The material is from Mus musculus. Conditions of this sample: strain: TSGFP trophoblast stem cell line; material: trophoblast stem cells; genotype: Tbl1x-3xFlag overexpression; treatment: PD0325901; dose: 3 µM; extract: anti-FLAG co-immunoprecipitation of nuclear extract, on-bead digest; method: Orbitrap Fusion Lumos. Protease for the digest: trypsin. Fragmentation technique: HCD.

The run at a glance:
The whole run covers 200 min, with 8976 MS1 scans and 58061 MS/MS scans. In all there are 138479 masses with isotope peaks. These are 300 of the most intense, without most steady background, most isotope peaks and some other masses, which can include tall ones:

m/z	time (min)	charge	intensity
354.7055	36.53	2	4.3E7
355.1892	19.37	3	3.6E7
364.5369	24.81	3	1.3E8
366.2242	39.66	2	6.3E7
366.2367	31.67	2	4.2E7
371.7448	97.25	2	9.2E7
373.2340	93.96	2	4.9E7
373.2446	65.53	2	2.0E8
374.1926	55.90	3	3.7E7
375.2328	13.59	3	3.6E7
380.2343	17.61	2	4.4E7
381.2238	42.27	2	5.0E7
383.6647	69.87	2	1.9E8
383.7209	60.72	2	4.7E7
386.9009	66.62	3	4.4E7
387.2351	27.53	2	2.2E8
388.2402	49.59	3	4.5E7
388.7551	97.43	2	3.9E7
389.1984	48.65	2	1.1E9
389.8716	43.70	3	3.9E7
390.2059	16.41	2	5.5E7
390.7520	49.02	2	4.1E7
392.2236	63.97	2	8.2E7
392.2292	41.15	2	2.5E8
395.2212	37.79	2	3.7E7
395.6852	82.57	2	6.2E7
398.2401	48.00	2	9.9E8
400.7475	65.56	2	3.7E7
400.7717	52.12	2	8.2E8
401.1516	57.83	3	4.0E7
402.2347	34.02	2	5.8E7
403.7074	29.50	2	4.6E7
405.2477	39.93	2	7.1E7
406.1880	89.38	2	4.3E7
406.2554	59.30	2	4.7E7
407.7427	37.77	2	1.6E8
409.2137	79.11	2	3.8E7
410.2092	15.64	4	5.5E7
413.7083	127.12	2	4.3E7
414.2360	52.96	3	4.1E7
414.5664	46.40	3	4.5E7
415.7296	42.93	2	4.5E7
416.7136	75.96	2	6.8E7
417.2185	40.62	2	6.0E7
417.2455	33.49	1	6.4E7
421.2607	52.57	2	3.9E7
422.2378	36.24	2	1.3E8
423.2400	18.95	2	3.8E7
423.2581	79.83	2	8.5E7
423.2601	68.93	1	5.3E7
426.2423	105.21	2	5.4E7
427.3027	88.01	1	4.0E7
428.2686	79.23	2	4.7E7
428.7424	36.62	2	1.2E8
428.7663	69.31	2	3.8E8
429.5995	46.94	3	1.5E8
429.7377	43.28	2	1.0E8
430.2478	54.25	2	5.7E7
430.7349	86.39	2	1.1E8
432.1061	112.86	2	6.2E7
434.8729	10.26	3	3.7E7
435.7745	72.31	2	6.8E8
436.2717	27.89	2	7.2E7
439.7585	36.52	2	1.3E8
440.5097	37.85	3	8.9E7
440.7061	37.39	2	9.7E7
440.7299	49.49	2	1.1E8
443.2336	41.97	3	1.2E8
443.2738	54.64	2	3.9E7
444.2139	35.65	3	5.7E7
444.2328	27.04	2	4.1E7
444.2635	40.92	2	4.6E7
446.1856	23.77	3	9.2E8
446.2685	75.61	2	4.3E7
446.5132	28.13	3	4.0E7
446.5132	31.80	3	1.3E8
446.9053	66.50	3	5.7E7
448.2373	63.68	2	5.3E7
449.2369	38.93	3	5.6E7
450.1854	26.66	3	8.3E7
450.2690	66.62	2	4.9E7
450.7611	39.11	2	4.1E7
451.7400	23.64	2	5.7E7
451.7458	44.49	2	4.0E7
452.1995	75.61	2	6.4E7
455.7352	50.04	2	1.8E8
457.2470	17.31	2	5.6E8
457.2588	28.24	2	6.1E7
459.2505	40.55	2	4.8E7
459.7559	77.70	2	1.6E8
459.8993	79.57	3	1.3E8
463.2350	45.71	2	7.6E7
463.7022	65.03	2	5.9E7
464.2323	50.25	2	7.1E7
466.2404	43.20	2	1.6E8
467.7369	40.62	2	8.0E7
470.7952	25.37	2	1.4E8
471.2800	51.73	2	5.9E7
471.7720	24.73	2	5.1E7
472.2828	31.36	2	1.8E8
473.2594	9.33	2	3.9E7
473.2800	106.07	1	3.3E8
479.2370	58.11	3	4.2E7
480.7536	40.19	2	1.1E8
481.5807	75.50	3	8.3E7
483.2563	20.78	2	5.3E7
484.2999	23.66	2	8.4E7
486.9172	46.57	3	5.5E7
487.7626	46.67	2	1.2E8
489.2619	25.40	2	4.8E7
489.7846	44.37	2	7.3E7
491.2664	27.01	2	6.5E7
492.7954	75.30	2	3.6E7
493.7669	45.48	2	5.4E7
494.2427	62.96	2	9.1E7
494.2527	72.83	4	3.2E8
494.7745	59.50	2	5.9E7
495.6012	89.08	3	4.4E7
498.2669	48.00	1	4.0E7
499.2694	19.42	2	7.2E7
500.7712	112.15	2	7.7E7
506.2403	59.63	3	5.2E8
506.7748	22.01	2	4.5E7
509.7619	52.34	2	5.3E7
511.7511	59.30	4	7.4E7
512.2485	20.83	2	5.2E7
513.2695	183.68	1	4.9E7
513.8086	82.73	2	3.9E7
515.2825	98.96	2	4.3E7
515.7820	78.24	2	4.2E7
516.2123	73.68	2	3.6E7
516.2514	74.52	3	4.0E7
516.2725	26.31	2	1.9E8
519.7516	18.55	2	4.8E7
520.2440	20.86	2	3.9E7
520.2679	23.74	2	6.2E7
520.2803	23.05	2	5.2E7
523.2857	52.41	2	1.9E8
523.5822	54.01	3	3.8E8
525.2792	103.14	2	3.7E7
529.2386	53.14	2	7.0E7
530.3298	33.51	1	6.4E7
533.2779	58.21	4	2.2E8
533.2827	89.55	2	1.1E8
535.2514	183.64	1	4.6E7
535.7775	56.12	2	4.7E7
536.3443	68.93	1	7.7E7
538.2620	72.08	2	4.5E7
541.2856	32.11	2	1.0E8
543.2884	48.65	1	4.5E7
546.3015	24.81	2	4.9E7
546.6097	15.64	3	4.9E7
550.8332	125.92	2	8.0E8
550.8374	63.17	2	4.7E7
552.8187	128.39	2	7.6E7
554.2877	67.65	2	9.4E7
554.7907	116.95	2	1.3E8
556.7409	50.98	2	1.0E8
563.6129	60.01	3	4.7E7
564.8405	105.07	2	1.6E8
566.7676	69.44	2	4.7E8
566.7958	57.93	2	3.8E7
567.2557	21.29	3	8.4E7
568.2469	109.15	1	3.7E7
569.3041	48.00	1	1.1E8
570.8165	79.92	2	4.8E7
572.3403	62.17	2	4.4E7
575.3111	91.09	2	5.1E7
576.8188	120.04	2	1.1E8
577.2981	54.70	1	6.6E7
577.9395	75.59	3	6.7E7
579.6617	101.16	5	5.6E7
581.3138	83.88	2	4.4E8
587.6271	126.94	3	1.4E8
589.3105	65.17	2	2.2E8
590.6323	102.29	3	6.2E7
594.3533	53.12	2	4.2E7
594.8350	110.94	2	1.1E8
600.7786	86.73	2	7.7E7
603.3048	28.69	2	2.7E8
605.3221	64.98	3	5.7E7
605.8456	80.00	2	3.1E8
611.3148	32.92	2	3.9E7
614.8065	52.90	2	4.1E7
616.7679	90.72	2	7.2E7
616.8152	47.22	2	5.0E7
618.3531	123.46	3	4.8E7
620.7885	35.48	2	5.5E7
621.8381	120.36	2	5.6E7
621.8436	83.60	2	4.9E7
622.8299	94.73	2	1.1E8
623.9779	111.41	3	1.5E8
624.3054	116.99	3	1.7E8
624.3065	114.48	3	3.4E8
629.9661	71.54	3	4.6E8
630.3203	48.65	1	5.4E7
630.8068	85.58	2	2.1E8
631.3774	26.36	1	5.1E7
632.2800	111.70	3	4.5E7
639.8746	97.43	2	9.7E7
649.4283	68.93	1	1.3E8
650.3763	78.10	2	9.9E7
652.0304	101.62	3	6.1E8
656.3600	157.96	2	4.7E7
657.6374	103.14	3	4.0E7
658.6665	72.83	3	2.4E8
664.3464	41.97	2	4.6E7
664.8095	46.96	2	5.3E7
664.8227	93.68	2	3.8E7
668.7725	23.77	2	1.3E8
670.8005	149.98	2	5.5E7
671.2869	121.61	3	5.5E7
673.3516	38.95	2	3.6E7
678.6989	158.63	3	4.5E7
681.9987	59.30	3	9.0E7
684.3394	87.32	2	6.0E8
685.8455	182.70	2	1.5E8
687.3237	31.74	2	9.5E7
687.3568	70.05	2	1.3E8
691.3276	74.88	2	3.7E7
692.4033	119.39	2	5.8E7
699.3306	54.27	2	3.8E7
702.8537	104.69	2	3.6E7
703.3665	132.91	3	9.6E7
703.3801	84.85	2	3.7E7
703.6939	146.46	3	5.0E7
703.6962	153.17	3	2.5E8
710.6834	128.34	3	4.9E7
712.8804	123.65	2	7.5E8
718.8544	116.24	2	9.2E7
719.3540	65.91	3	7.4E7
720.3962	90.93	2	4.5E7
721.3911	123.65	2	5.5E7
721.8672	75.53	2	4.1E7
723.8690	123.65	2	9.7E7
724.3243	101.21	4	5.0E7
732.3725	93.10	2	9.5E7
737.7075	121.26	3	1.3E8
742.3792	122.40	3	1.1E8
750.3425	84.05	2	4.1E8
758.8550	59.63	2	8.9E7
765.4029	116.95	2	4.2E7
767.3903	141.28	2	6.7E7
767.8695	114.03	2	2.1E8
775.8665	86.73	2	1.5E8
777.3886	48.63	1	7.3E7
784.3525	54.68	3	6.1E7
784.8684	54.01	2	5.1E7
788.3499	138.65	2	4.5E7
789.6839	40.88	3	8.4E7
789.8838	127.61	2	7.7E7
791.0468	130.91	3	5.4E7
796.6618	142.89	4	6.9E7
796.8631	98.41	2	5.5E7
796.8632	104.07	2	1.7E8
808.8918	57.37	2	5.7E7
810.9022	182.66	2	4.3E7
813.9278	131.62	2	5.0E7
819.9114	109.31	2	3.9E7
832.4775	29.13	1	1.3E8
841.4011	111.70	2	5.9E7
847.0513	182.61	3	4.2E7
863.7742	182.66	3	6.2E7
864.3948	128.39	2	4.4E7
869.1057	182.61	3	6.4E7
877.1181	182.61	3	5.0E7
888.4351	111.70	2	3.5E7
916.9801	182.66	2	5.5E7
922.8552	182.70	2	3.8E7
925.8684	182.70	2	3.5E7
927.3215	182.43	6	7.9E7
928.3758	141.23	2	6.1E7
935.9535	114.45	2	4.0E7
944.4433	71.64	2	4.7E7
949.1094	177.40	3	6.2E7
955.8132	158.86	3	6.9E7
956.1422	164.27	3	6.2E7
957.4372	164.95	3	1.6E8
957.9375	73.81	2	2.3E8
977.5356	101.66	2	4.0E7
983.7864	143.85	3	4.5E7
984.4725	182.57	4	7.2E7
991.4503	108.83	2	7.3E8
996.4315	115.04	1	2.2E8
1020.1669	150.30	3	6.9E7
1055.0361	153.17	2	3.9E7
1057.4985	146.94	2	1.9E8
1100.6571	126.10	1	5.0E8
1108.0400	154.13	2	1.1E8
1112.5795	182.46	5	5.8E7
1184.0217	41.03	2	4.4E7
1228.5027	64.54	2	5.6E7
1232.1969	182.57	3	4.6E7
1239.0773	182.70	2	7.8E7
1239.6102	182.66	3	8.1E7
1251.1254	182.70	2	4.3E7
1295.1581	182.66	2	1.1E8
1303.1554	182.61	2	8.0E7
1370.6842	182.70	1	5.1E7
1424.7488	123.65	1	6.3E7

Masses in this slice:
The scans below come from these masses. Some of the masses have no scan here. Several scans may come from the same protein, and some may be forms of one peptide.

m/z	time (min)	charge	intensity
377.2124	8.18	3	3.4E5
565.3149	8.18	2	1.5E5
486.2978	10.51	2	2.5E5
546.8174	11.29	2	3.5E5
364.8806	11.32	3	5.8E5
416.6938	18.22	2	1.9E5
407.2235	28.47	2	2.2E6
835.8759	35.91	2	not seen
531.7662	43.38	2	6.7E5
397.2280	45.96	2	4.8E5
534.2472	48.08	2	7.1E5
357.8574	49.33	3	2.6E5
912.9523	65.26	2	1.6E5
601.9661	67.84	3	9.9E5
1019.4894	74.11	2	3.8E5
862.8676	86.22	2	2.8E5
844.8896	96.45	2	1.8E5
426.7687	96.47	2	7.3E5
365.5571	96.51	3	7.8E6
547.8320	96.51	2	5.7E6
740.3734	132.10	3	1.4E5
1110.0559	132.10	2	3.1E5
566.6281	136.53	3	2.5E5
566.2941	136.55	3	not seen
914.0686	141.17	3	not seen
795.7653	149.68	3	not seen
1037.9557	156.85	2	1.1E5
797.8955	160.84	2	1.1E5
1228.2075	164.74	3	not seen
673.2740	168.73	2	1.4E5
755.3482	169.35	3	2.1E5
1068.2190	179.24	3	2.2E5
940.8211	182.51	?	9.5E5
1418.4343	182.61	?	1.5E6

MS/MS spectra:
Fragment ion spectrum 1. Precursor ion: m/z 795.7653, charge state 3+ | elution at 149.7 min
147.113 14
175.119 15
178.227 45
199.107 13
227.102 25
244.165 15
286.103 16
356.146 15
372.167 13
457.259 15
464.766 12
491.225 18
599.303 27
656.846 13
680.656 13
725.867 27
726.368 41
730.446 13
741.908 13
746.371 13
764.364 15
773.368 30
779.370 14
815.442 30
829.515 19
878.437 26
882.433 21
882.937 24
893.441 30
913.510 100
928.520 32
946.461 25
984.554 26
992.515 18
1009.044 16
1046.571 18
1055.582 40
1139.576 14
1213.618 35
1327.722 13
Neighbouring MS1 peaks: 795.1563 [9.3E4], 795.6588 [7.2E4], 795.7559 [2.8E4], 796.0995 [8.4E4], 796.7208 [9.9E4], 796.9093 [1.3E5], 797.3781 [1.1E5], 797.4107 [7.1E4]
Likeliest peptide: [-17.0265]-QAKPPAPAAISESVAAPAALLSADR
Confidence: fairly high, 90%
Also possible: none found
From: Anillin (Anln, Q8K298)
Explained peaks: y_9 = 913.510 | y_11 = 1055.582 | b_13-H2O = 1213.618 | b_10 = 928.520 | b_9 = 815.442 | y_10 = 984.554 | y_9(2+) = 457.259 | y_1 = 175.119 | b_14-H2O(2+) = 656.846 | b_10(2+) = 464.766

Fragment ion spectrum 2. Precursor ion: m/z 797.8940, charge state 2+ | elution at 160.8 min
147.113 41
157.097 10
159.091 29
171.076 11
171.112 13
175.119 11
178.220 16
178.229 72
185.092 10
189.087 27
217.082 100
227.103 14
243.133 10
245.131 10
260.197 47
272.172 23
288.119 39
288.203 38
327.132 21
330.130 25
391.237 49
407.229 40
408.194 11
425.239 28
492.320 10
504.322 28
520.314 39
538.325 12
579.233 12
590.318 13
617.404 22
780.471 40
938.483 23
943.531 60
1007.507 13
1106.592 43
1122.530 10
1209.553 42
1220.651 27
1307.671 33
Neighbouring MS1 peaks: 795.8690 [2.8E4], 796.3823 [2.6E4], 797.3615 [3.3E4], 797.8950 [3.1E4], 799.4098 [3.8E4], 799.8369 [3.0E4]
Likeliest peptide: TDASNYYYLIMLK
Confidence: high, 99%
Also possible: none found
From: Anillin (Anln, Q8K298)
Explained peaks: b_2 = 217.082 | y_7 = 943.531 | y_3 = 391.237 | y_2 = 260.197 | y_8 = 1106.592 | y_1 = 147.113 | y_6 = 780.471 | b_3 = 288.119 | y_10 = 1307.671 | y_4 = 504.322 | a_2 = 189.087 | y_5 = 617.404 | int. YY = 327.132 | int. IM = 245.131

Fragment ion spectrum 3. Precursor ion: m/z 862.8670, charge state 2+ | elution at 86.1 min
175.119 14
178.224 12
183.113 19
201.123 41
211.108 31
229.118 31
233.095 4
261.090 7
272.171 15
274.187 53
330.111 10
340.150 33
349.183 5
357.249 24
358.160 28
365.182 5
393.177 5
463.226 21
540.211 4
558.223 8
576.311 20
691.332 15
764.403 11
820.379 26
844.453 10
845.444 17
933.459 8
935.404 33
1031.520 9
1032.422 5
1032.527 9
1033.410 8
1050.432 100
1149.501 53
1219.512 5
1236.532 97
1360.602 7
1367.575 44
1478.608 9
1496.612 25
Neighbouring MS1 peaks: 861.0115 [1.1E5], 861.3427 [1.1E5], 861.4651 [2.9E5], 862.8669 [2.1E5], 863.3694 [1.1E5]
Likeliest peptide: EVEMSVDDEDINSSR
Confidence: high, 99%
Also possible: none found
From: Anillin (Anln, Q8K298)
Explained peaks: y_9 = 1050.432 | y_11 = 1236.532 | y_10 = 1149.501 | y_12 = 1367.575 | a_2 = 201.123 | y_8 = 935.404 | b_3-H2O = 340.150 | b_2-H2O = 211.108 | b_2 = 229.118 | b_3 = 358.160 | y_7 = 820.379 | y_13 = 1496.612 | y_4 = 463.226 | y_5 = 576.311 | y_6 = 691.332 | y_1 = 175.119 | y_13-H2O = 1478.608 | b_5-H2O = 558.223 | y_9-NH3 = 1033.410 | int. EM = 261.090 | y_9-H2O = 1032.422 | y_11-NH3 = 1219.512 | y_3 = 349.183 | int. EM-CO = 233.095

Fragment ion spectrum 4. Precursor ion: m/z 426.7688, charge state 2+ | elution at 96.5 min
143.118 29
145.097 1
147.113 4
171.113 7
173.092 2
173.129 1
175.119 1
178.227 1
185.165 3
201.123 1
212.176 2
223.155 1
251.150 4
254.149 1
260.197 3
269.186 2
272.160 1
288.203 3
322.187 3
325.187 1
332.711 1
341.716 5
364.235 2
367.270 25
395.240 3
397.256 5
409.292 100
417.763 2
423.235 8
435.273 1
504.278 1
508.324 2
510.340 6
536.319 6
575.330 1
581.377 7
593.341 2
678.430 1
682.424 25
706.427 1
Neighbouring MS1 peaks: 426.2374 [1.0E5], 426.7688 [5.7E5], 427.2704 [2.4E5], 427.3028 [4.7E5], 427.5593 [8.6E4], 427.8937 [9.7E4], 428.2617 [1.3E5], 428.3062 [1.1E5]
Likeliest peptide: GITALHIK
Confidence: high, 99%
Also possible: none found
From: Small ribosomal subunit protein uS11 (Rps14, P62264)
Explained peaks: a_2 = 143.118 | y_6 = 682.424 | int. TALH = 423.235 | y_5 = 581.377 | b_2 = 171.113 | y_4 = 510.340 | y_3 = 397.256 | y_6(2+) = 341.716 | y_1 = 147.113 | y_2 = 260.197 | int. ALH = 322.187 | p-H2O(2+) = 417.763 | b_6 = 593.341 | int. LHI = 364.235 | b_6-H2O = 575.330 | a_7 = 678.430 | b_3-H2O = 254.149 | y_6-H2O(2+) = 332.711 | int. ALHI = 435.273 | b_3 = 272.160 | b_4-H2O = 325.187 | b_7 = 706.427

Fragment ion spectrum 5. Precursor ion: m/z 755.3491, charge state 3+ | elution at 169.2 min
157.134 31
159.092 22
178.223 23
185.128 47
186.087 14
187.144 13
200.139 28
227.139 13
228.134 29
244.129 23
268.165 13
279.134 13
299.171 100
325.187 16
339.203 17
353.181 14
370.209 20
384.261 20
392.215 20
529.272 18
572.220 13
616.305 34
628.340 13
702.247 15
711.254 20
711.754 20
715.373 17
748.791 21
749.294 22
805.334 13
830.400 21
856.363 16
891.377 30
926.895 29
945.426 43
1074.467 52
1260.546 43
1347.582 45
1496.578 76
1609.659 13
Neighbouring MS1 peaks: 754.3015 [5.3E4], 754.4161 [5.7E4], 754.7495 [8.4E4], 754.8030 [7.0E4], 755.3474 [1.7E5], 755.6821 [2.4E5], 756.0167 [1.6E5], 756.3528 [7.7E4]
Likeliest peptide: LANLAATIC[+45.9877]SWEDDVSHSSAK
Confidence: high, 99%
Also possible: none found
From: Anillin (Anln, Q8K298)
Explained peaks: b_3 = 299.171 | y_13 = 1496.578 | y_10 = 1074.467 | b_2 = 185.128 | y_12 = 1347.582 | y_9 = 945.426 | y_11 = 1260.546 | y_6 = 616.305 | a_2 = 157.134 | y_16(2+) = 891.377 | int. NL = 228.134 | y_17(2+) = 926.895 | y_2-H2O = 200.139 | int. AAT = 244.129 | imm(W) = 159.092 | y_13(2+) isotope = 749.294 | y_8 = 830.400 | y_13(2+) = 748.791 | y_4 = 392.215 | int. ANLA = 370.209 | y_5 = 529.272 | y_7 = 715.373 | int. AN = 186.087 | y_14(2+) = 805.334 | y_14 = 1609.659

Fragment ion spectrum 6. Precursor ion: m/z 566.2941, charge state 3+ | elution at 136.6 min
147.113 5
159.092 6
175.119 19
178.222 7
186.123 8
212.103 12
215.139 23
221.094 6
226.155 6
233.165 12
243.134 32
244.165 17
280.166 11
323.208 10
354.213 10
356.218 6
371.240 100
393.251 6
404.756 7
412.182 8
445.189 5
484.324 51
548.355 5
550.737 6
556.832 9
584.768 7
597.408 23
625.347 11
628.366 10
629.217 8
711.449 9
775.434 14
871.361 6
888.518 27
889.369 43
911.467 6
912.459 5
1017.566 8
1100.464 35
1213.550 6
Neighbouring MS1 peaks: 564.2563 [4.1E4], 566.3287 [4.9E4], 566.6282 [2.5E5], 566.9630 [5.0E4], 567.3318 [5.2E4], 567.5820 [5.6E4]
Likeliest peptide: FINHLC[+45.9877]DPNIIPVR
Confidence: high, 99%
Also possible: none found
From: Histone-lysine N-methyltransferase EHMT2 (Ehmt2, Q9Z148)
Explained peaks: y_3 = 371.240 | y_4 = 484.324 | b_7 = 889.369 | b_9 = 1100.464 | y_5 = 597.408 | y_1 = 175.119 | a_2 = 233.165 | int. PN = 212.103 | b_5 = 625.347 | y_3-NH3 = 354.213 | y_6 = 711.449 | y_3(2+) = 186.123 | y_7(2+) = 404.756 | b_7-H2O = 871.361 | b_10 = 1213.550 | b_9(2+) = 550.737 | b_7(2+) = 445.189

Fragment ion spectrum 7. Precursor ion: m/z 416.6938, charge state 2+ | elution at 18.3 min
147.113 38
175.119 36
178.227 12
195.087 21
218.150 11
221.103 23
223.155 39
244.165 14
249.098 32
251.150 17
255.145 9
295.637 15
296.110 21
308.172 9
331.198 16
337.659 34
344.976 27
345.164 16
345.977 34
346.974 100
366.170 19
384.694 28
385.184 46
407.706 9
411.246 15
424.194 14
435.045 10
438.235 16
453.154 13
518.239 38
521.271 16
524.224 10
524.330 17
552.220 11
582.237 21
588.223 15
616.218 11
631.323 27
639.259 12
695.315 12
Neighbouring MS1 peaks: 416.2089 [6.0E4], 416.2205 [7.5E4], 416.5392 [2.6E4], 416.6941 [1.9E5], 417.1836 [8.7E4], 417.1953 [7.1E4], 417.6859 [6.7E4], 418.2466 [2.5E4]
Likeliest peptide: TGHQIC[+45.9877]K
Confidence: fairly high, 90%
Also possible: none found
From: CXXC-type zinc finger protein 5 (Cxxc5, Q91WA4) (or a close relative)
Explained peaks: y_1 = 147.113 | y_5(2+) = 337.659 | y_2 = 296.110 | y_6(2+) = 366.170 | b_4 = 424.194

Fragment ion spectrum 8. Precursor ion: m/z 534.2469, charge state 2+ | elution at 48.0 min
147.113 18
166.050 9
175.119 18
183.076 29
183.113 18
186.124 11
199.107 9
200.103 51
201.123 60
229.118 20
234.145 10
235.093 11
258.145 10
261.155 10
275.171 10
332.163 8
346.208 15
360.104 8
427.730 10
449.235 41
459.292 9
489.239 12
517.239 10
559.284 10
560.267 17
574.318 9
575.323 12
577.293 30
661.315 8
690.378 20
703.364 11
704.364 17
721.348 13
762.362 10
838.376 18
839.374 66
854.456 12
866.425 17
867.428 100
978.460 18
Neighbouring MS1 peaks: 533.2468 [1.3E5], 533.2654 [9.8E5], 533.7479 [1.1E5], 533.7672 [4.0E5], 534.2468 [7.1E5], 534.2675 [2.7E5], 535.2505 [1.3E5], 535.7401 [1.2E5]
Likeliest peptide: EVC[+45.9877]LQSQSK
Confidence: high, 99%
Also possible: none found
From: Anillin (Anln, Q8K298)
Explained peaks: y_7 = 839.374 | a_2 = 201.123 | y_4 = 449.235 | y_5 = 577.293 | b_2 = 229.118 | y_6 = 690.378 | y_1 = 147.113 | y_5-NH3 = 560.267 | y_2 = 234.145 | y_5-H2O = 559.284 | b_3-H2O = 360.104
Probably mixed in: AQYEDIAQK [z=2] - b_2 = 200.103 | y_2 = 275.171 | y_3 = 346.208 | y_4 = 459.292 | y_5 = 574.318 | y_6 = 703.364 | y_7 = 866.425

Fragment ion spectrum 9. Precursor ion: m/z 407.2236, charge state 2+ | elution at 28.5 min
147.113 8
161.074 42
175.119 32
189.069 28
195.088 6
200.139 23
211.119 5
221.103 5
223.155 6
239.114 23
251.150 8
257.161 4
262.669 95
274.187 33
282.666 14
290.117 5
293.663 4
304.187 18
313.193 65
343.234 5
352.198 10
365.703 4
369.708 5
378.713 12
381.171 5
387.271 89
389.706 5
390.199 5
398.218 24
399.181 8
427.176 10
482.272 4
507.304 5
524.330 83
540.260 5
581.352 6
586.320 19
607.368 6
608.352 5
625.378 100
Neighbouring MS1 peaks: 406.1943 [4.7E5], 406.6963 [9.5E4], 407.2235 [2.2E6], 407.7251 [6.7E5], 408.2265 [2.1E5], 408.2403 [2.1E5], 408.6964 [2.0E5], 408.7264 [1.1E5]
Likeliest peptide: unassigned

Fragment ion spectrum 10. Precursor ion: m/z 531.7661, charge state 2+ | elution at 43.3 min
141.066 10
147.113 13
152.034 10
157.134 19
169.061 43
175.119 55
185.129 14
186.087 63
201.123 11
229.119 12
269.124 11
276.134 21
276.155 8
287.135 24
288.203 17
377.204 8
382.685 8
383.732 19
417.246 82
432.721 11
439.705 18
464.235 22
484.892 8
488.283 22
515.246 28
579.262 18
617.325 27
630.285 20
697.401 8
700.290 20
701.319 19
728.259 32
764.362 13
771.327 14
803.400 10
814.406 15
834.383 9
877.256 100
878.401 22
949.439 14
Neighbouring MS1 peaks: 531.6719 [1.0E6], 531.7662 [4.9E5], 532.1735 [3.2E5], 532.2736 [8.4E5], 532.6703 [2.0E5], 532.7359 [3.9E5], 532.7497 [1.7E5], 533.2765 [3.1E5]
Likeliest peptide: LANM[+15.9949]EAEIR
Confidence: high, 99%
Also possible: none found
From: Mannose-binding protein A (Mbl1, P39039)
Explained peaks: y_3 = 417.246 | y_1 = 175.119 | y_5 = 617.325 | y_4 = 488.283 | y_7 = 878.401 | a_2 = 157.134 | y_7(2+) = 439.705 | y_2 = 288.203 | y_7-CH4SO = 814.406 | b_2 = 185.129 | y_8 = 949.439 | y_6 = 764.362 | y_6(2+) = 382.685
Probably mixed in: GQC[+45.9877]C[+45.9877]DSTEK [z=2] - y_1 = 147.113 | b_2 = 186.087 | y_2 = 276.155 | y_3 = 377.204 | y_4 = 464.235 | y_5 = 579.262 | y_6 = 728.259 | y_7 = 877.256

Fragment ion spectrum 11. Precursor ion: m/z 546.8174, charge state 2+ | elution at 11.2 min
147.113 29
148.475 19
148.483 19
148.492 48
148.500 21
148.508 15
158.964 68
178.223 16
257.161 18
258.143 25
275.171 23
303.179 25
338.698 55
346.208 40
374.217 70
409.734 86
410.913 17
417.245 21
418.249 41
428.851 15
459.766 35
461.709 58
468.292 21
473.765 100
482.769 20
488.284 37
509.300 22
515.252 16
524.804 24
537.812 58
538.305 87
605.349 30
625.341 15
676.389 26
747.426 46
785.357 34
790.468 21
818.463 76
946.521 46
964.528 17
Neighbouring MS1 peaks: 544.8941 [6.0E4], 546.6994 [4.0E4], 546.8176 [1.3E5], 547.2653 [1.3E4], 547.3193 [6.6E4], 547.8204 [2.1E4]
Likeliest peptide: RTPLHAAAQK
Confidence: high, 99%
Also possible: none found
From: Histone-lysine N-methyltransferase EHMT2 (Ehmt2, Q9Z148)
Explained peaks: b_9(2+) = 473.765 | p-NH3(2+) = 538.305 | b_8(2+) = 409.734 | b_8 = 818.463 | b_7(2+) = 374.217 | p-H2O(2+) = 537.812 | b_6(2+) = 338.698 | b_9 = 946.521 | b_7 = 747.426 | y_3 = 346.208 | y_5 = 488.284 | y_9-H2O(2+) = 459.766 | b_5 = 605.349 | y_1 = 147.113 | b_6 = 676.389 | y_2-NH3 = 258.143 | b_5(2+) = 303.179 | y_2 = 275.171 | b_4 = 468.292 | a_8 = 790.468 | y_4 = 417.245 | y_2-H2O = 257.161 | y_6 = 625.341

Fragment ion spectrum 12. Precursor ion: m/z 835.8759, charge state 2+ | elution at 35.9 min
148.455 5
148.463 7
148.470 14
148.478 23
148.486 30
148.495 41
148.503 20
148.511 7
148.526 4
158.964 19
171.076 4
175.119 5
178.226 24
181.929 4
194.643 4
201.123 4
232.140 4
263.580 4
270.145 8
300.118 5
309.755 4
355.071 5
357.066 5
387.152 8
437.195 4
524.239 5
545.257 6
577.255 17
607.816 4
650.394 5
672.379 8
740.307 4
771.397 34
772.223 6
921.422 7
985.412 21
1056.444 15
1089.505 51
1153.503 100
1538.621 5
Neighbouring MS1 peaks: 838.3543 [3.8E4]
Likeliest peptide: LSSTEPAGSTESEM[+15.9949]TK
Confidence: fairly high, 90%
Also possible: none found
From: Anillin (Anln, Q8K298)
Explained peaks: y_11 = 1153.503 | y_11-CH4SO = 1089.505 | y_9 = 985.412 | y_11(2+) = 577.255 | y_10 = 1056.444 | b_3-H2O = 270.145 | y_11-CH4SO(2+) = 545.257 | y_4 = 524.239 | y_6 = 740.307 | b_2 = 201.123

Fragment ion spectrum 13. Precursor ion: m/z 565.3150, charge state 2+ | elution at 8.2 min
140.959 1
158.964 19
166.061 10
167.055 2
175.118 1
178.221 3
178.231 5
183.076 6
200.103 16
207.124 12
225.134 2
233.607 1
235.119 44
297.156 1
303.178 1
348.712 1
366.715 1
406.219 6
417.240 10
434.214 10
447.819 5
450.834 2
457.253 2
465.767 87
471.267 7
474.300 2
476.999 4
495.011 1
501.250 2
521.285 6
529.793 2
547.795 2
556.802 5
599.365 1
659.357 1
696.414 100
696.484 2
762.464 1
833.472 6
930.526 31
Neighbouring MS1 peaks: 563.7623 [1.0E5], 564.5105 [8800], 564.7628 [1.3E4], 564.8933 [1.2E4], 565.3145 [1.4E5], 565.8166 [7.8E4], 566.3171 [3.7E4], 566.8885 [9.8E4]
Likeliest peptide: AQPHPKPQAR
Confidence: high, 99%
Also possible: none found
From: Zinc finger protein 512 (Znf512, Q69Z99)
Explained peaks: y_6 = 696.414 | y_8(2+) = 465.767 | int. PH = 235.119 | y_8 = 930.526 | b_2 = 200.103 | int. PH-CO = 207.124 | b_4 = 434.214 | y_7(2+) = 417.240 | y_4 = 471.267 | a_4 = 406.219 | b_2-NH3 = 183.076 | y_7 = 833.472 | y_9-NH3(2+) = 521.285 | p-NH3(2+) = 556.802 | y_8-NH3(2+) = 457.253 | y_9(2+) = 529.793 | b_3 = 297.156 | y_1 = 175.118 | b_6 = 659.357 | y_5 = 599.365 | y_6(2+) = 348.712

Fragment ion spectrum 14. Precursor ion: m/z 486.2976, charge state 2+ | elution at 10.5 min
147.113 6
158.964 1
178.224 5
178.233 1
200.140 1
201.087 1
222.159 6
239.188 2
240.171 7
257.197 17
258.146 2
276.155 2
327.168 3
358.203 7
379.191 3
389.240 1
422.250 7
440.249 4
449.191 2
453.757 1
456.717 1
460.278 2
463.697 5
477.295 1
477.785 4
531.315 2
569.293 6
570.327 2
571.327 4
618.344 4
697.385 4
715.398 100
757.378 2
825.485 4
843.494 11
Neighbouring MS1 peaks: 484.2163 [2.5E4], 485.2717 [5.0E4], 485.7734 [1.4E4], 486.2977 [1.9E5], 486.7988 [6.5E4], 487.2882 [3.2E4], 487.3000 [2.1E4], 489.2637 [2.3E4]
Likeliest peptide: KKPSAALEK
Confidence: high, 99%
Also possible: none found
From: CXXC-type zinc finger protein 5 (Cxxc5, Q91WA4)
Explained peaks: y_7 = 715.398 | b_2 = 257.197 | y_8 = 843.494 | y_7(2+) = 358.203 | y_8(2+) = 422.250 | b_2-NH3 = 240.171 | y_1 = 147.113 | int. PSAALE = 569.293 | y_7-H2O = 697.385 | p-NH3(2+) = 477.785 | b_8 = 825.485 | int. PSAAL = 440.249 | y_6 = 618.344 | int. PSAA = 327.168 | b_2-H2O = 239.188 | y_2 = 276.155 | y_2-H2O = 258.146 | y_4 = 460.278 | y_5 = 531.315 | y_3 = 389.240 | p-H2O(2+) = 477.295

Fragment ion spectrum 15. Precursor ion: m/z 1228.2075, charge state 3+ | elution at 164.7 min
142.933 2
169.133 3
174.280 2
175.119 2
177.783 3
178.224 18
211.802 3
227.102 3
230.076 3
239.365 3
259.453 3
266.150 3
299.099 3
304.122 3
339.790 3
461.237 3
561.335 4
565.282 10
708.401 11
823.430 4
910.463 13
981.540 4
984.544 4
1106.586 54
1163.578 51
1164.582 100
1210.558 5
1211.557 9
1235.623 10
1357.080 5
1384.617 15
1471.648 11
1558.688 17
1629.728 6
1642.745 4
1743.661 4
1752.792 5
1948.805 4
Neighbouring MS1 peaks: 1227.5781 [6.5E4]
Likeliest peptide: DNSFQYTIPHEDSLSGSSSASSC[+45.9877]EPVSDFTATLR isolated at M+1
Confidence: fairly high, 90%
Also possible: none found
From: Zinc finger protein 512 (Znf512, Q69Z99)
Explained peaks: y_10 = 1106.586 | y_14 = 1558.688 | y_12 = 1384.617 | y_8 = 910.463 | y_6 = 708.401 | y_13 = 1471.648 | y_11 = 1235.623 | y_15 = 1629.728 | y_26(2+) = 1357.080 | y_5 = 561.335 | y_7 = 823.430 | b_18-NH3 = 1948.805 | b_3-H2O = 299.099 | b_2 = 230.076 | y_1 = 175.119

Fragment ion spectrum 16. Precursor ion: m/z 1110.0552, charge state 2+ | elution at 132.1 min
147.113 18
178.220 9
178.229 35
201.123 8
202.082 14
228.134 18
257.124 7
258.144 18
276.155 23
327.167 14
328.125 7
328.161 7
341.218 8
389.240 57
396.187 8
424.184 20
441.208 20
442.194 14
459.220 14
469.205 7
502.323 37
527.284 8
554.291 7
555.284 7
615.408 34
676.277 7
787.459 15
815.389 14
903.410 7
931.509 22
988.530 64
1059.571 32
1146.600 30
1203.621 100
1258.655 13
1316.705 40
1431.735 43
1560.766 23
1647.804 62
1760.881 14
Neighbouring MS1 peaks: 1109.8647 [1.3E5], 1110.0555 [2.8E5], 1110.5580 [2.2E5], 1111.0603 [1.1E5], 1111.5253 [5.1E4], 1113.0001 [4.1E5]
Likeliest peptide: LNSGSLSEDLGSAGGSGDIILEK
Confidence: high, 99%
Also possible: none found
From: Histone-lysine N-methyltransferase EHMT2 (Ehmt2, Q9Z148)
Explained peaks: y_13 = 1203.621 | y_10 = 988.530 | y_17 = 1647.804 | y_3 = 389.240 | y_15 = 1431.735 | y_14 = 1316.705 | y_4 = 502.323 | y_5 = 615.408 | y_11 = 1059.571 | y_12 = 1146.600 | y_16 = 1560.766 | y_2 = 276.155 | y_9 = 931.509 | b_5-H2O = 441.208 | b_2 = 228.134 | y_2-H2O = 258.144 | y_1 = 147.113 | y_7 = 787.459 | y_18 = 1760.881 | int. NS = 202.082 | b_5 = 459.220 | b_5-NH3 = 442.194 | int. SL = 201.123 | b_6-H2O = 554.291 | b_9 = 903.410

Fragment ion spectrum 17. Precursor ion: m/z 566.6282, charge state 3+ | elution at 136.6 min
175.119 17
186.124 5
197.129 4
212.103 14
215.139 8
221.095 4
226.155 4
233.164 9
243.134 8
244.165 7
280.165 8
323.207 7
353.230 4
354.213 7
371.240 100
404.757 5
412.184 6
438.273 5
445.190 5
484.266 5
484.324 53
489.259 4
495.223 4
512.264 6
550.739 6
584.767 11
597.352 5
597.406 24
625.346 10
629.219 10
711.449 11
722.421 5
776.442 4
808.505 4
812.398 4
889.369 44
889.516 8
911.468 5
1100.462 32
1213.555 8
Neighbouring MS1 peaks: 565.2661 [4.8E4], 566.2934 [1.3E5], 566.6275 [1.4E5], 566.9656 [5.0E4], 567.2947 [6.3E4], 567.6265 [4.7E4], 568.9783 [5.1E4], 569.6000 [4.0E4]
Likeliest peptide: FINHLC[+45.9877]DPNIIPVR isolated at M+1
Confidence: high, 99%
Also possible: none found
From: Histone-lysine N-methyltransferase EHMT2 (Ehmt2, Q9Z148)
Explained peaks: y_3 = 371.240 | y_4 = 484.324 | b_7 = 889.369 | b_9 = 1100.462 | y_5 = 597.406 | y_1 = 175.119 | int. PN = 212.103 | y_6 = 711.449 | b_5 = 625.346 | a_2 = 233.164 | b_10 = 1213.555 | y_3-NH3 = 354.213 | b_9(2+) = 550.739 | b_4 = 512.264 | b_7(2+) = 445.190 | y_7(2+) = 404.757 | a_5 = 597.352 | y_3(2+) = 186.124 | a_4 = 484.266 | int. PNII = 438.273 | y_3-H2O = 353.230 | int. PV = 197.129 | y_7 = 808.505

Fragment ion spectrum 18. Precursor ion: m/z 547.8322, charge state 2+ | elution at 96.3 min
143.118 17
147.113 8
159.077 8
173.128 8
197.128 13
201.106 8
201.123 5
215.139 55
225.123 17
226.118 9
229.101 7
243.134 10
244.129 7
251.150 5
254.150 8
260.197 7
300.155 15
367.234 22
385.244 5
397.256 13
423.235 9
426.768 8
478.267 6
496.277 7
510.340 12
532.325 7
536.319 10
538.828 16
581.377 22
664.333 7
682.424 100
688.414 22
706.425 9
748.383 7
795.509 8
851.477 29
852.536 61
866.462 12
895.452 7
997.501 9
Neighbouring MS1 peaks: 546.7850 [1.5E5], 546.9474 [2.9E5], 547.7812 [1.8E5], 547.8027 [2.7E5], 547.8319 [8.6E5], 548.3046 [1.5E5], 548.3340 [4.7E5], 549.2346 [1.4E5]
Compared with scan 4, this peptide measures about 242.13 Da heavier. Shared peaks include scan 4's y_1, y_2, y_3, y_4, y_5 and y_6.
Likeliest peptide: ELGITALHIK
Confidence: high, 99%
Also possible: none found
From: Small ribosomal subunit protein uS11 (Rps14, P62264)
Explained peaks: y_6 = 682.424 | y_8 = 852.536 | a_2 = 215.139 | y_5 = 581.377 | b_2-H2O = 225.123 | p-H2O(2+) = 538.828 | b_3 = 300.155 | y_3 = 397.256 | y_4 = 510.340 | b_2 = 243.134 | int. TALH = 423.235 | y_8(2+) = 426.768 | y_7 = 795.509 | y_1 = 147.113 | b_5-H2O = 496.277 | y_2 = 260.197 | int. LGIT = 385.244 | int. LH = 251.150

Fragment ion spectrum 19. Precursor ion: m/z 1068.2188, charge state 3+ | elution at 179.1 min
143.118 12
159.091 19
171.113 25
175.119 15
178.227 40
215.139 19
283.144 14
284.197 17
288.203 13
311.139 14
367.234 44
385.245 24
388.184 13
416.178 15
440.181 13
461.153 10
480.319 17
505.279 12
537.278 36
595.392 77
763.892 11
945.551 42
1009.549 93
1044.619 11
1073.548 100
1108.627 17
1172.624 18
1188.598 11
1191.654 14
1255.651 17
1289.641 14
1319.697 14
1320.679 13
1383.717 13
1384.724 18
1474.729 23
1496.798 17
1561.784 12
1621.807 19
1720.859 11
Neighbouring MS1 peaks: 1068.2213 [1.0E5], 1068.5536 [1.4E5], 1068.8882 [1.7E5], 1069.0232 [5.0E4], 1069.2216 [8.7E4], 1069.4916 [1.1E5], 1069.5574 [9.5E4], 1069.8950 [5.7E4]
Likeliest peptide: AVLTIDETGTEAAAVTVLQM[+15.9949]VPM[+31.9898]SMPPILR
Confidence: very low, 25%
Also possible: AVLTIDETGTEAAAVTVLQM[+15.9949]VPMSM[+31.9898]PPILR - very low, 15%
From: Alpha-1-antitrypsin 1-1 (Serpina1a, P07758), if the peptide is right
Explained peaks (top candidate): y_9 = 1073.548 | y_5 = 595.392 | b_4-H2O = 367.234 | y_9(2+) = 537.278 | b_2 = 171.113 | b_4 = 385.245 | int. LT = 215.139 | y_12-CH4SO isotope = 1384.724 | y_10 = 1172.624 | b_3 = 284.197 | y_13-CH4SO = 1496.798 | y_11-CH4SO = 1255.651 | b_5-H2O = 480.319 | y_1 = 175.119 | y_12-CH4SO = 1383.717 | y_2 = 288.203 | a_2 = 143.118

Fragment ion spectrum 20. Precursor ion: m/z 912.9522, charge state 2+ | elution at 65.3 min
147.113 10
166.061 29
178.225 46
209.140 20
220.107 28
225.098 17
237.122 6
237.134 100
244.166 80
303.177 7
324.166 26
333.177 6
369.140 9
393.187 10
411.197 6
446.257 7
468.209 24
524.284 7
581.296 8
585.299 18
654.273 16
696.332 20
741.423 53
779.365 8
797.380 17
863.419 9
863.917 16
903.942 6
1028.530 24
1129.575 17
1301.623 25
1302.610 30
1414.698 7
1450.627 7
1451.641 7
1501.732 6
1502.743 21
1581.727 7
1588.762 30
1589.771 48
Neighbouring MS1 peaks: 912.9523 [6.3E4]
Likeliest peptide: VHSSLGDTPQSEETLPK
Confidence: high, 99%
Also possible: none found
From: Histone-lysine N-methyltransferase EHMT2 (Ehmt2, Q9Z148)
Explained peaks: b_2 = 237.134 | y_2 = 244.166 | y_15 isotope = 1589.771 | y_15 = 1588.762 | b_3 = 324.166 | y_12 = 1301.623 | y_9 = 1028.530 | b_7 = 696.332 | a_2 = 209.140 | b_8 = 797.380 | int. HS = 225.098 | y_10 = 1129.575 | y_16(2+) isotope = 863.917 | y_1 = 147.113 | b_4-H2O = 393.187 | y_16(2+) = 863.419 | b_8-H2O = 779.365 | b_6 = 581.296 | b_5 = 524.284 | b_14-NH3 = 1451.641 | b_14-H2O = 1450.627 | y_13 = 1414.698 | b_15 = 1581.727 | b_4 = 411.197 | p-H2O(2+) = 903.942 | y_14 = 1501.732

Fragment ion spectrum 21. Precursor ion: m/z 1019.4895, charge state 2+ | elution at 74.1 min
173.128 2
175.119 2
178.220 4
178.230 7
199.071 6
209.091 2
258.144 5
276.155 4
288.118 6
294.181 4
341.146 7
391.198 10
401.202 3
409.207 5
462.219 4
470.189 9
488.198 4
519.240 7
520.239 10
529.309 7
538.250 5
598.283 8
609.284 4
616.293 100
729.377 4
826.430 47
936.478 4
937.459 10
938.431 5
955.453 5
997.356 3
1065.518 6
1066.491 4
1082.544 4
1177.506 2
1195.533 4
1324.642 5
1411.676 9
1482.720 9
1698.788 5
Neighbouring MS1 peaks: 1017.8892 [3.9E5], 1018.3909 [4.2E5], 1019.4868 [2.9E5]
Likeliest peptide: EPLSEASNQQQPLPGGEEK
Confidence: high, 99%
Also possible: none found
From: Anillin (Anln, Q8K298)
Explained peaks: y_6 = 616.293 | y_8 = 826.430 | y_9-NH3 = 937.459 | y_14 = 1482.720 | y_13 = 1411.676 | int. PGGEE = 470.189 | y_6-H2O = 598.283 | y_5 = 519.240 | int. PGGE = 341.146 | y_10-NH3 = 1065.518 | int. SEA = 288.118 | y_2-H2O = 258.144 | b_4-H2O = 409.207 | b_5-H2O = 538.250 | y_12 = 1324.642 | y_16 = 1698.788 | b_6-H2O = 609.284 | y_2 = 276.155 | y_4 = 462.219 | y_9-H2O = 936.478 | y_10 = 1082.544 | y_7 = 729.377 | int. LSEA = 401.202 | b_2-H2O = 209.091

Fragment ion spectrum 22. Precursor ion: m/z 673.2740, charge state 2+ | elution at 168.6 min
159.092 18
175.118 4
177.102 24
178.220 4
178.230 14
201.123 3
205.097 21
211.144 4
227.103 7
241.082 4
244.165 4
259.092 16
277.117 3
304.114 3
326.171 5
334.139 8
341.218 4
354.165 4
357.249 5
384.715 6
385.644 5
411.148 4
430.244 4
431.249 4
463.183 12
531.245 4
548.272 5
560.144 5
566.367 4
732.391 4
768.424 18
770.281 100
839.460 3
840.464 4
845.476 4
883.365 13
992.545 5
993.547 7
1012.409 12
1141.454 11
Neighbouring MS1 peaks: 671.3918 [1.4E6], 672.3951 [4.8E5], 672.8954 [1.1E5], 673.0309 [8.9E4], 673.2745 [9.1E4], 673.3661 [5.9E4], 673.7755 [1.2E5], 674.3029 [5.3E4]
Likeliest peptide: GFEELPLC[+45.9877]SC[+45.9877]R
Confidence: high, 99%
Also possible: none found
From: Histone-lysine N-methyltransferase EHMT2 (Ehmt2, Q9Z148)
Explained peaks: y_6 = 770.281 | a_2 = 177.102 | b_2 = 205.097 | int. EE = 259.092 | y_7 = 883.365 | y_8 = 1012.409 | b_4 = 463.183 | y_9 = 1141.454 | b_3 = 334.139 | y_6(2+) = 385.644 | y_4 = 560.144 | y_3 = 411.148 | y_1 = 175.118 | int. LP = 211.144 | int. EE-H2O = 241.082 | int. FE = 277.117

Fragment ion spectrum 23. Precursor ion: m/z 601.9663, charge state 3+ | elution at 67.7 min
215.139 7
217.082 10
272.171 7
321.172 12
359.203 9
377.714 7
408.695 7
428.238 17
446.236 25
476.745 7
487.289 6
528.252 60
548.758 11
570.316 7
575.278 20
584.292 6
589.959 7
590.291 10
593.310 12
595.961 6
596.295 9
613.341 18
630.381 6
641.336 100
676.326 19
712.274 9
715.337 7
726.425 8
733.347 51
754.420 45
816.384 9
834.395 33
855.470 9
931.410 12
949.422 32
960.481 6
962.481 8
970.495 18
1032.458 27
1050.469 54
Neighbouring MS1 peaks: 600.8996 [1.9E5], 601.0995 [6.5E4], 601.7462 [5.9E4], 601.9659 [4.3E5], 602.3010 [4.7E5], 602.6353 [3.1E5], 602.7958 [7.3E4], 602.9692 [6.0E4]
Likeliest peptide: RADANLLTDTGTESSPR
Confidence: high, 99%
Also possible: none found
From: Exosome complex component RRP46 (Exosc5, Q9CRA8)
Explained peaks: b_6 = 641.336 | b_5 = 528.252 | y_10 = 1050.469 | y_7 = 733.347 | b_7 = 754.420 | y_8 = 834.395 | y_9 = 949.422 | y_10-H2O = 1032.458 | y_4 = 446.236 | y_5 = 575.278 | y_6 = 676.326 | a_6 = 613.341 | b_9 = 970.495 | b_8(2+) = 428.238 | y_9-H2O = 931.410 | b_6(2+) = 321.172 | int. TD = 217.082 | p-NH3(3+) = 596.295 | y_8-H2O = 816.384 | b_8 = 855.470 | y_3 = 359.203 | a_7 = 726.425 | y_8-H2O(2+) = 408.695 | y_2 = 272.171 | y_7-H2O = 715.337 | int. LT = 215.139 | b_7(2+) = 377.714 | b_9-H2O(2+) = 476.745 | p-H2O(3+) = 595.961

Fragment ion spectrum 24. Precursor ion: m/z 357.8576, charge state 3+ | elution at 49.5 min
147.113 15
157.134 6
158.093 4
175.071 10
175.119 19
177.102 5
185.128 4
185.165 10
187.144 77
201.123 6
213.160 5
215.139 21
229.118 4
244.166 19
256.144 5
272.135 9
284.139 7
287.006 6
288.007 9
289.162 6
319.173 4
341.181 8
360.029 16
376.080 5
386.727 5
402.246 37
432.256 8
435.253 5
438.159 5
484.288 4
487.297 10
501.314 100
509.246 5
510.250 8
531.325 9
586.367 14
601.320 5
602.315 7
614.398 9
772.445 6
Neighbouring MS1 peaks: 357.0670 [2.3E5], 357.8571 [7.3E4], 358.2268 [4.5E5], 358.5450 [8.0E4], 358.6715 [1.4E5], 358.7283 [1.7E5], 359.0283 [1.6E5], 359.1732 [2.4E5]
Likeliest peptide: DSPWVKPSR
Confidence: fairly high, 90%
Also possible: none found
From: Histone-lysine N-methyltransferase EHMT2 (Ehmt2, Q9Z148)
Explained peaks: y_1 = 175.119 | y_5 = 586.367 | y_4 = 487.297 | a_2 = 175.071 | y_6 = 772.445 | y_7(2+) = 435.253 | y_6(2+) = 386.727 | y_1-NH3 = 158.093

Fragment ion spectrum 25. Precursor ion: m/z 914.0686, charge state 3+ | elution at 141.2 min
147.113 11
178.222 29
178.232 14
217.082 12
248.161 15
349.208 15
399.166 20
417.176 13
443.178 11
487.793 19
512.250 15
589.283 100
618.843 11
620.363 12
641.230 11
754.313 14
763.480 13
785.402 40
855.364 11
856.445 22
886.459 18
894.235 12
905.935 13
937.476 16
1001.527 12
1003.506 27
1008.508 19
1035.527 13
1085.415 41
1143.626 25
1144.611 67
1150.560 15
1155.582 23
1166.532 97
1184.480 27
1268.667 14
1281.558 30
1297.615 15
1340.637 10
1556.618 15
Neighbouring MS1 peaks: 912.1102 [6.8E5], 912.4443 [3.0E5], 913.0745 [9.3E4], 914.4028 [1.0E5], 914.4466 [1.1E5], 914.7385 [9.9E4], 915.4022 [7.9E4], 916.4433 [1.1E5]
Likeliest peptide: HWDSDLTDDVSESSYFAPVPTEDK
Confidence: fairly high, 90%
Also possible: none found
From: Anillin (Anln, Q8K298)
Explained peaks: y_5 = 589.283 | b_9 = 1085.415 | y_7 = 785.402 | b_10 = 1184.480 | y_9 = 1003.506 | y_8 = 856.445 | b_14-H2O = 1556.618 | b_6 = 754.313 | b_7 = 855.364 | b_5 = 641.230 | y_1 = 147.113 | int. PTED = 443.178 | y_12 = 1340.637

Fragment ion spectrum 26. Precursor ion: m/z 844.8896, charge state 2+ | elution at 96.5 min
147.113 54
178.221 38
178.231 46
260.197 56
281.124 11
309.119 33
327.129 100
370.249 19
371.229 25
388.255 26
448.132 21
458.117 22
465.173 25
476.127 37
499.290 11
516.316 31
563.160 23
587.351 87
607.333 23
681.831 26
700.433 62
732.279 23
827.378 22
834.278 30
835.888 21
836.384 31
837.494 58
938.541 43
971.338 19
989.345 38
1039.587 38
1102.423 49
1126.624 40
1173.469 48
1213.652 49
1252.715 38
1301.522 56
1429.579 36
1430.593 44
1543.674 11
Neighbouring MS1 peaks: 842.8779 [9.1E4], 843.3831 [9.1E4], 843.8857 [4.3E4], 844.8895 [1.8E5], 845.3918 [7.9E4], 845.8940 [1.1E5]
Likeliest peptide: [-17.0265]-QNTC[+45.9877]SSTTHLAQQLK
Confidence: high, 99%
Also possible: none found
From: Anillin (Anln, Q8K298)
Explained peaks: b_3 = 327.129 | y_5 = 587.351 | y_6 = 700.433 | y_7 = 837.494 | b_12 = 1301.522 | y_2 = 260.197 | y_1 = 147.113 | b_10 = 1102.423 | y_11 = 1213.652 | b_11 = 1173.469 | b_13 isotope = 1430.593 | y_8 = 938.541 | y_10 = 1126.624 | b_9 = 989.345 | y_9 = 1039.587 | b_4 = 476.127 | b_13 = 1429.579 | b_3-H2O = 309.119 | p-NH3(2+) = 836.384 | y_4 = 516.316 | b_8-H2O = 834.278 | y_3 = 388.255 | y_12(2+) = 681.831 | y_3-NH3 = 371.229 | y_11(2+) = 607.333 | b_5 = 563.160 | b_4-H2O = 458.117 | p-H2O(2+) = 835.888 | a_4 = 448.132 | b_9-H2O = 971.338 | y_4-NH3 = 499.290

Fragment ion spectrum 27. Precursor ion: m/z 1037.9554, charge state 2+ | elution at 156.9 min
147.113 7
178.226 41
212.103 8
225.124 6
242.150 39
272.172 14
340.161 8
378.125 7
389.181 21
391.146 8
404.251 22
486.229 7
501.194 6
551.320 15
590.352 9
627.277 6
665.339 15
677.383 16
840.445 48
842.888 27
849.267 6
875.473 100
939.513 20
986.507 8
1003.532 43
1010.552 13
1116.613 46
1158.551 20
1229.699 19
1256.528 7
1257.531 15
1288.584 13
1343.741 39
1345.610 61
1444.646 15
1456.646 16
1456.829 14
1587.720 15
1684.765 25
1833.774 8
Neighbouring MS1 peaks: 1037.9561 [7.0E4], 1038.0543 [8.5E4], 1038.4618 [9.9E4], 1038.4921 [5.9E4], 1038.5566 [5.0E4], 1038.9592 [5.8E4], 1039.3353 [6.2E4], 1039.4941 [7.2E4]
Likeliest peptide: IQC[+45.9877]PNQGC[+45.9877]EAVYSSVSGLK
Confidence: high, 99%
Also possible: none found
From: Zinc finger protein 512 (Znf512, Q69Z99)
Explained peaks: y_13 = 1345.610 | y_8 = 840.445 | b_2 = 242.150 | y_16(2+) = 842.888 | y_16 = 1684.765 | y_4 = 404.251 | y_9 = 939.513 | y_7 = 677.383 | y_14-NH3 = 1456.646 | y_15 = 1587.720 | y_10 = 1010.552 | y_12 = 1288.584 | y_6 = 590.352 | int. PNQ = 340.161 | int. PN = 212.103 | y_17 = 1833.774 | b_3 = 391.146 | y_1 = 147.113 | b_2-NH3 = 225.124

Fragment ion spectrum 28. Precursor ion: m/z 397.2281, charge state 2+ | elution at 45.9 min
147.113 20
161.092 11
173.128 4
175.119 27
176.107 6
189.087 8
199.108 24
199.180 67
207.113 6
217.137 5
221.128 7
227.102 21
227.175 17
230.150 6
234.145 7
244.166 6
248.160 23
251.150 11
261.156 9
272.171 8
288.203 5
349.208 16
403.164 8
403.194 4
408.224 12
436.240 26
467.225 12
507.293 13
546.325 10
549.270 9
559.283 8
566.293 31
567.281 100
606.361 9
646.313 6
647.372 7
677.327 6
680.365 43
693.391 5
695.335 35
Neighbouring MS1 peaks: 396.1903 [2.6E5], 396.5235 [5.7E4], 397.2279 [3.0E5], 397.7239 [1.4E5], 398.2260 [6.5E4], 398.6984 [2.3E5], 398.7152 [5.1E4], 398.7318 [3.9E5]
Likeliest peptide: LLMSTTK
Confidence: high, 99%
Also possible: none found
From: Exosome complex component RRP46 (Exosc5, Q9CRA8)
Explained peaks: y_5 = 567.281 | a_2 = 199.180 | y_6 = 680.365 | y_4 = 436.240 | y_2 = 248.160 | y_1 = 147.113 | b_2 = 227.175 | y_3 = 349.208 | int. ST-CO = 161.092 | y_5-H2O = 549.270 | int. ST = 189.087 | y_2-H2O = 230.150

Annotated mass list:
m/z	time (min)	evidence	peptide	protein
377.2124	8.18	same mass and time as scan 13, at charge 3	AQPHPKPQAR	Znf512
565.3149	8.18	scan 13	AQPHPKPQAR	Znf512
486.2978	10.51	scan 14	KKPSAALEK	Cxxc5
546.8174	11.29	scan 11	RTPLHAAAQK	Ehmt2
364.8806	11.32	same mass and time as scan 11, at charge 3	RTPLHAAAQK	Ehmt2
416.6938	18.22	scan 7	TGHQIC[+45.9877]K	Cxxc5 (or a close relative)
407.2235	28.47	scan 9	unlabelled	-
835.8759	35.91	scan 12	LSSTEPAGSTESEM[+15.9949]TK	Anln
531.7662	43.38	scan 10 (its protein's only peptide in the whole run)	LANM[+15.9949]EAEIR	Mbl1 (rests on one peptide)
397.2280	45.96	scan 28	LLMSTTK	Exosc5
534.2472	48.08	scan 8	EVC[+45.9877]LQSQSK	Anln
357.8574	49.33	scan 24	DSPWVKPSR	Ehmt2
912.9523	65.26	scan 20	VHSSLGDTPQSEETLPK	Ehmt2
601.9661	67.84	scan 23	RADANLLTDTGTESSPR	Exosc5
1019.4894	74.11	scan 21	EPLSEASNQQQPLPGGEEK	Anln
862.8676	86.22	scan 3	EVEMSVDDEDINSSR	Anln
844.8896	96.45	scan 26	[-17.0265]-QNTC[+45.9877]SSTTHLAQQLK	Anln
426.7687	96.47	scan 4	GITALHIK	Rps14
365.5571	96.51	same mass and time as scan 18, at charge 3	ELGITALHIK	Rps14
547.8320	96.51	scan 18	ELGITALHIK	Rps14
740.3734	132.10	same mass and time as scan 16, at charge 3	LNSGSLSEDLGSAGGSGDIILEK	Ehmt2
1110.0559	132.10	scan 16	LNSGSLSEDLGSAGGSGDIILEK	Ehmt2
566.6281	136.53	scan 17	FINHLC[+45.9877]DPNIIPVR isolated at M+1	Ehmt2
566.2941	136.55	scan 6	FINHLC[+45.9877]DPNIIPVR	Ehmt2
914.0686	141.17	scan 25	HWDSDLTDDVSESSYFAPVPTEDK	Anln
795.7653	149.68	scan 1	[-17.0265]-QAKPPAPAAISESVAAPAALLSADR	Anln
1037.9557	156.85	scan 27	IQC[+45.9877]PNQGC[+45.9877]EAVYSSVSGLK	Znf512
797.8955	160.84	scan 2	TDASNYYYLIMLK	Anln
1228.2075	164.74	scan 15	DNSFQYTIPHEDSLSGSSSASSC[+45.9877]EPVSDFTATLR isolated at M+1	Znf512
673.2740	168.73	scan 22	GFEELPLC[+45.9877]SC[+45.9877]R	Ehmt2
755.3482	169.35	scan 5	LANLAATIC[+45.9877]SWEDDVSHSSAK	Anln
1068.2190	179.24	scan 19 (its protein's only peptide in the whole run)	AVLTIDETGTEAAAVTVLQM[+15.9949]VPM[+31.9898]SMPPILR (only a guess)	Serpina1a, if the peptide is right (rests on one peptide)
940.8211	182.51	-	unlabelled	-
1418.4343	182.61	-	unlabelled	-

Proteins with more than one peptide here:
- Scans 1, 2, 3, 5, 8, 12, 21, 25 and 26: 9 peptides of Anillin (Anln, Q8K298). These scans cover residues 42-60, 103-127, 154-177, 200-220, 346-354, 409-423, 496-511, 544-558 and 822-834 of its 1121 residues.
- Scans 4 and 18: 2 peptides of Small ribosomal subunit protein uS11 (Rps14, P62264). These scans cover residues 87-96 of its 151 residues.
- Scans 6, 11, 16, 17, 20, 22 and 24: 6 peptides of Histone-lysine N-methyltransferase EHMT2 (Ehmt2, Q9Z148). These scans cover residues 94-110, 283-305, 402-410, 472-482, 739-748 and 1163-1176 of its 1263 residues.
- Scans 7 and 14: 2 peptides of CXXC-type zinc finger protein 5 (Cxxc5, Q91WA4). These scans cover residues 281-287 and 296-304 of its 317 residues. 1 of the peptides could also come from a close relative.
- Scans 13, 15 and 27: 3 peptides of Zinc finger protein 512 (Znf512, Q69Z99). These scans cover residues 39-72, 135-144 and 408-426 of its 562 residues.
- Scans 23 and 28: 2 peptides of Exosome complex component RRP46 (Exosc5, Q9CRA8). These scans cover residues 6-22 and 192-198 of its 235 residues.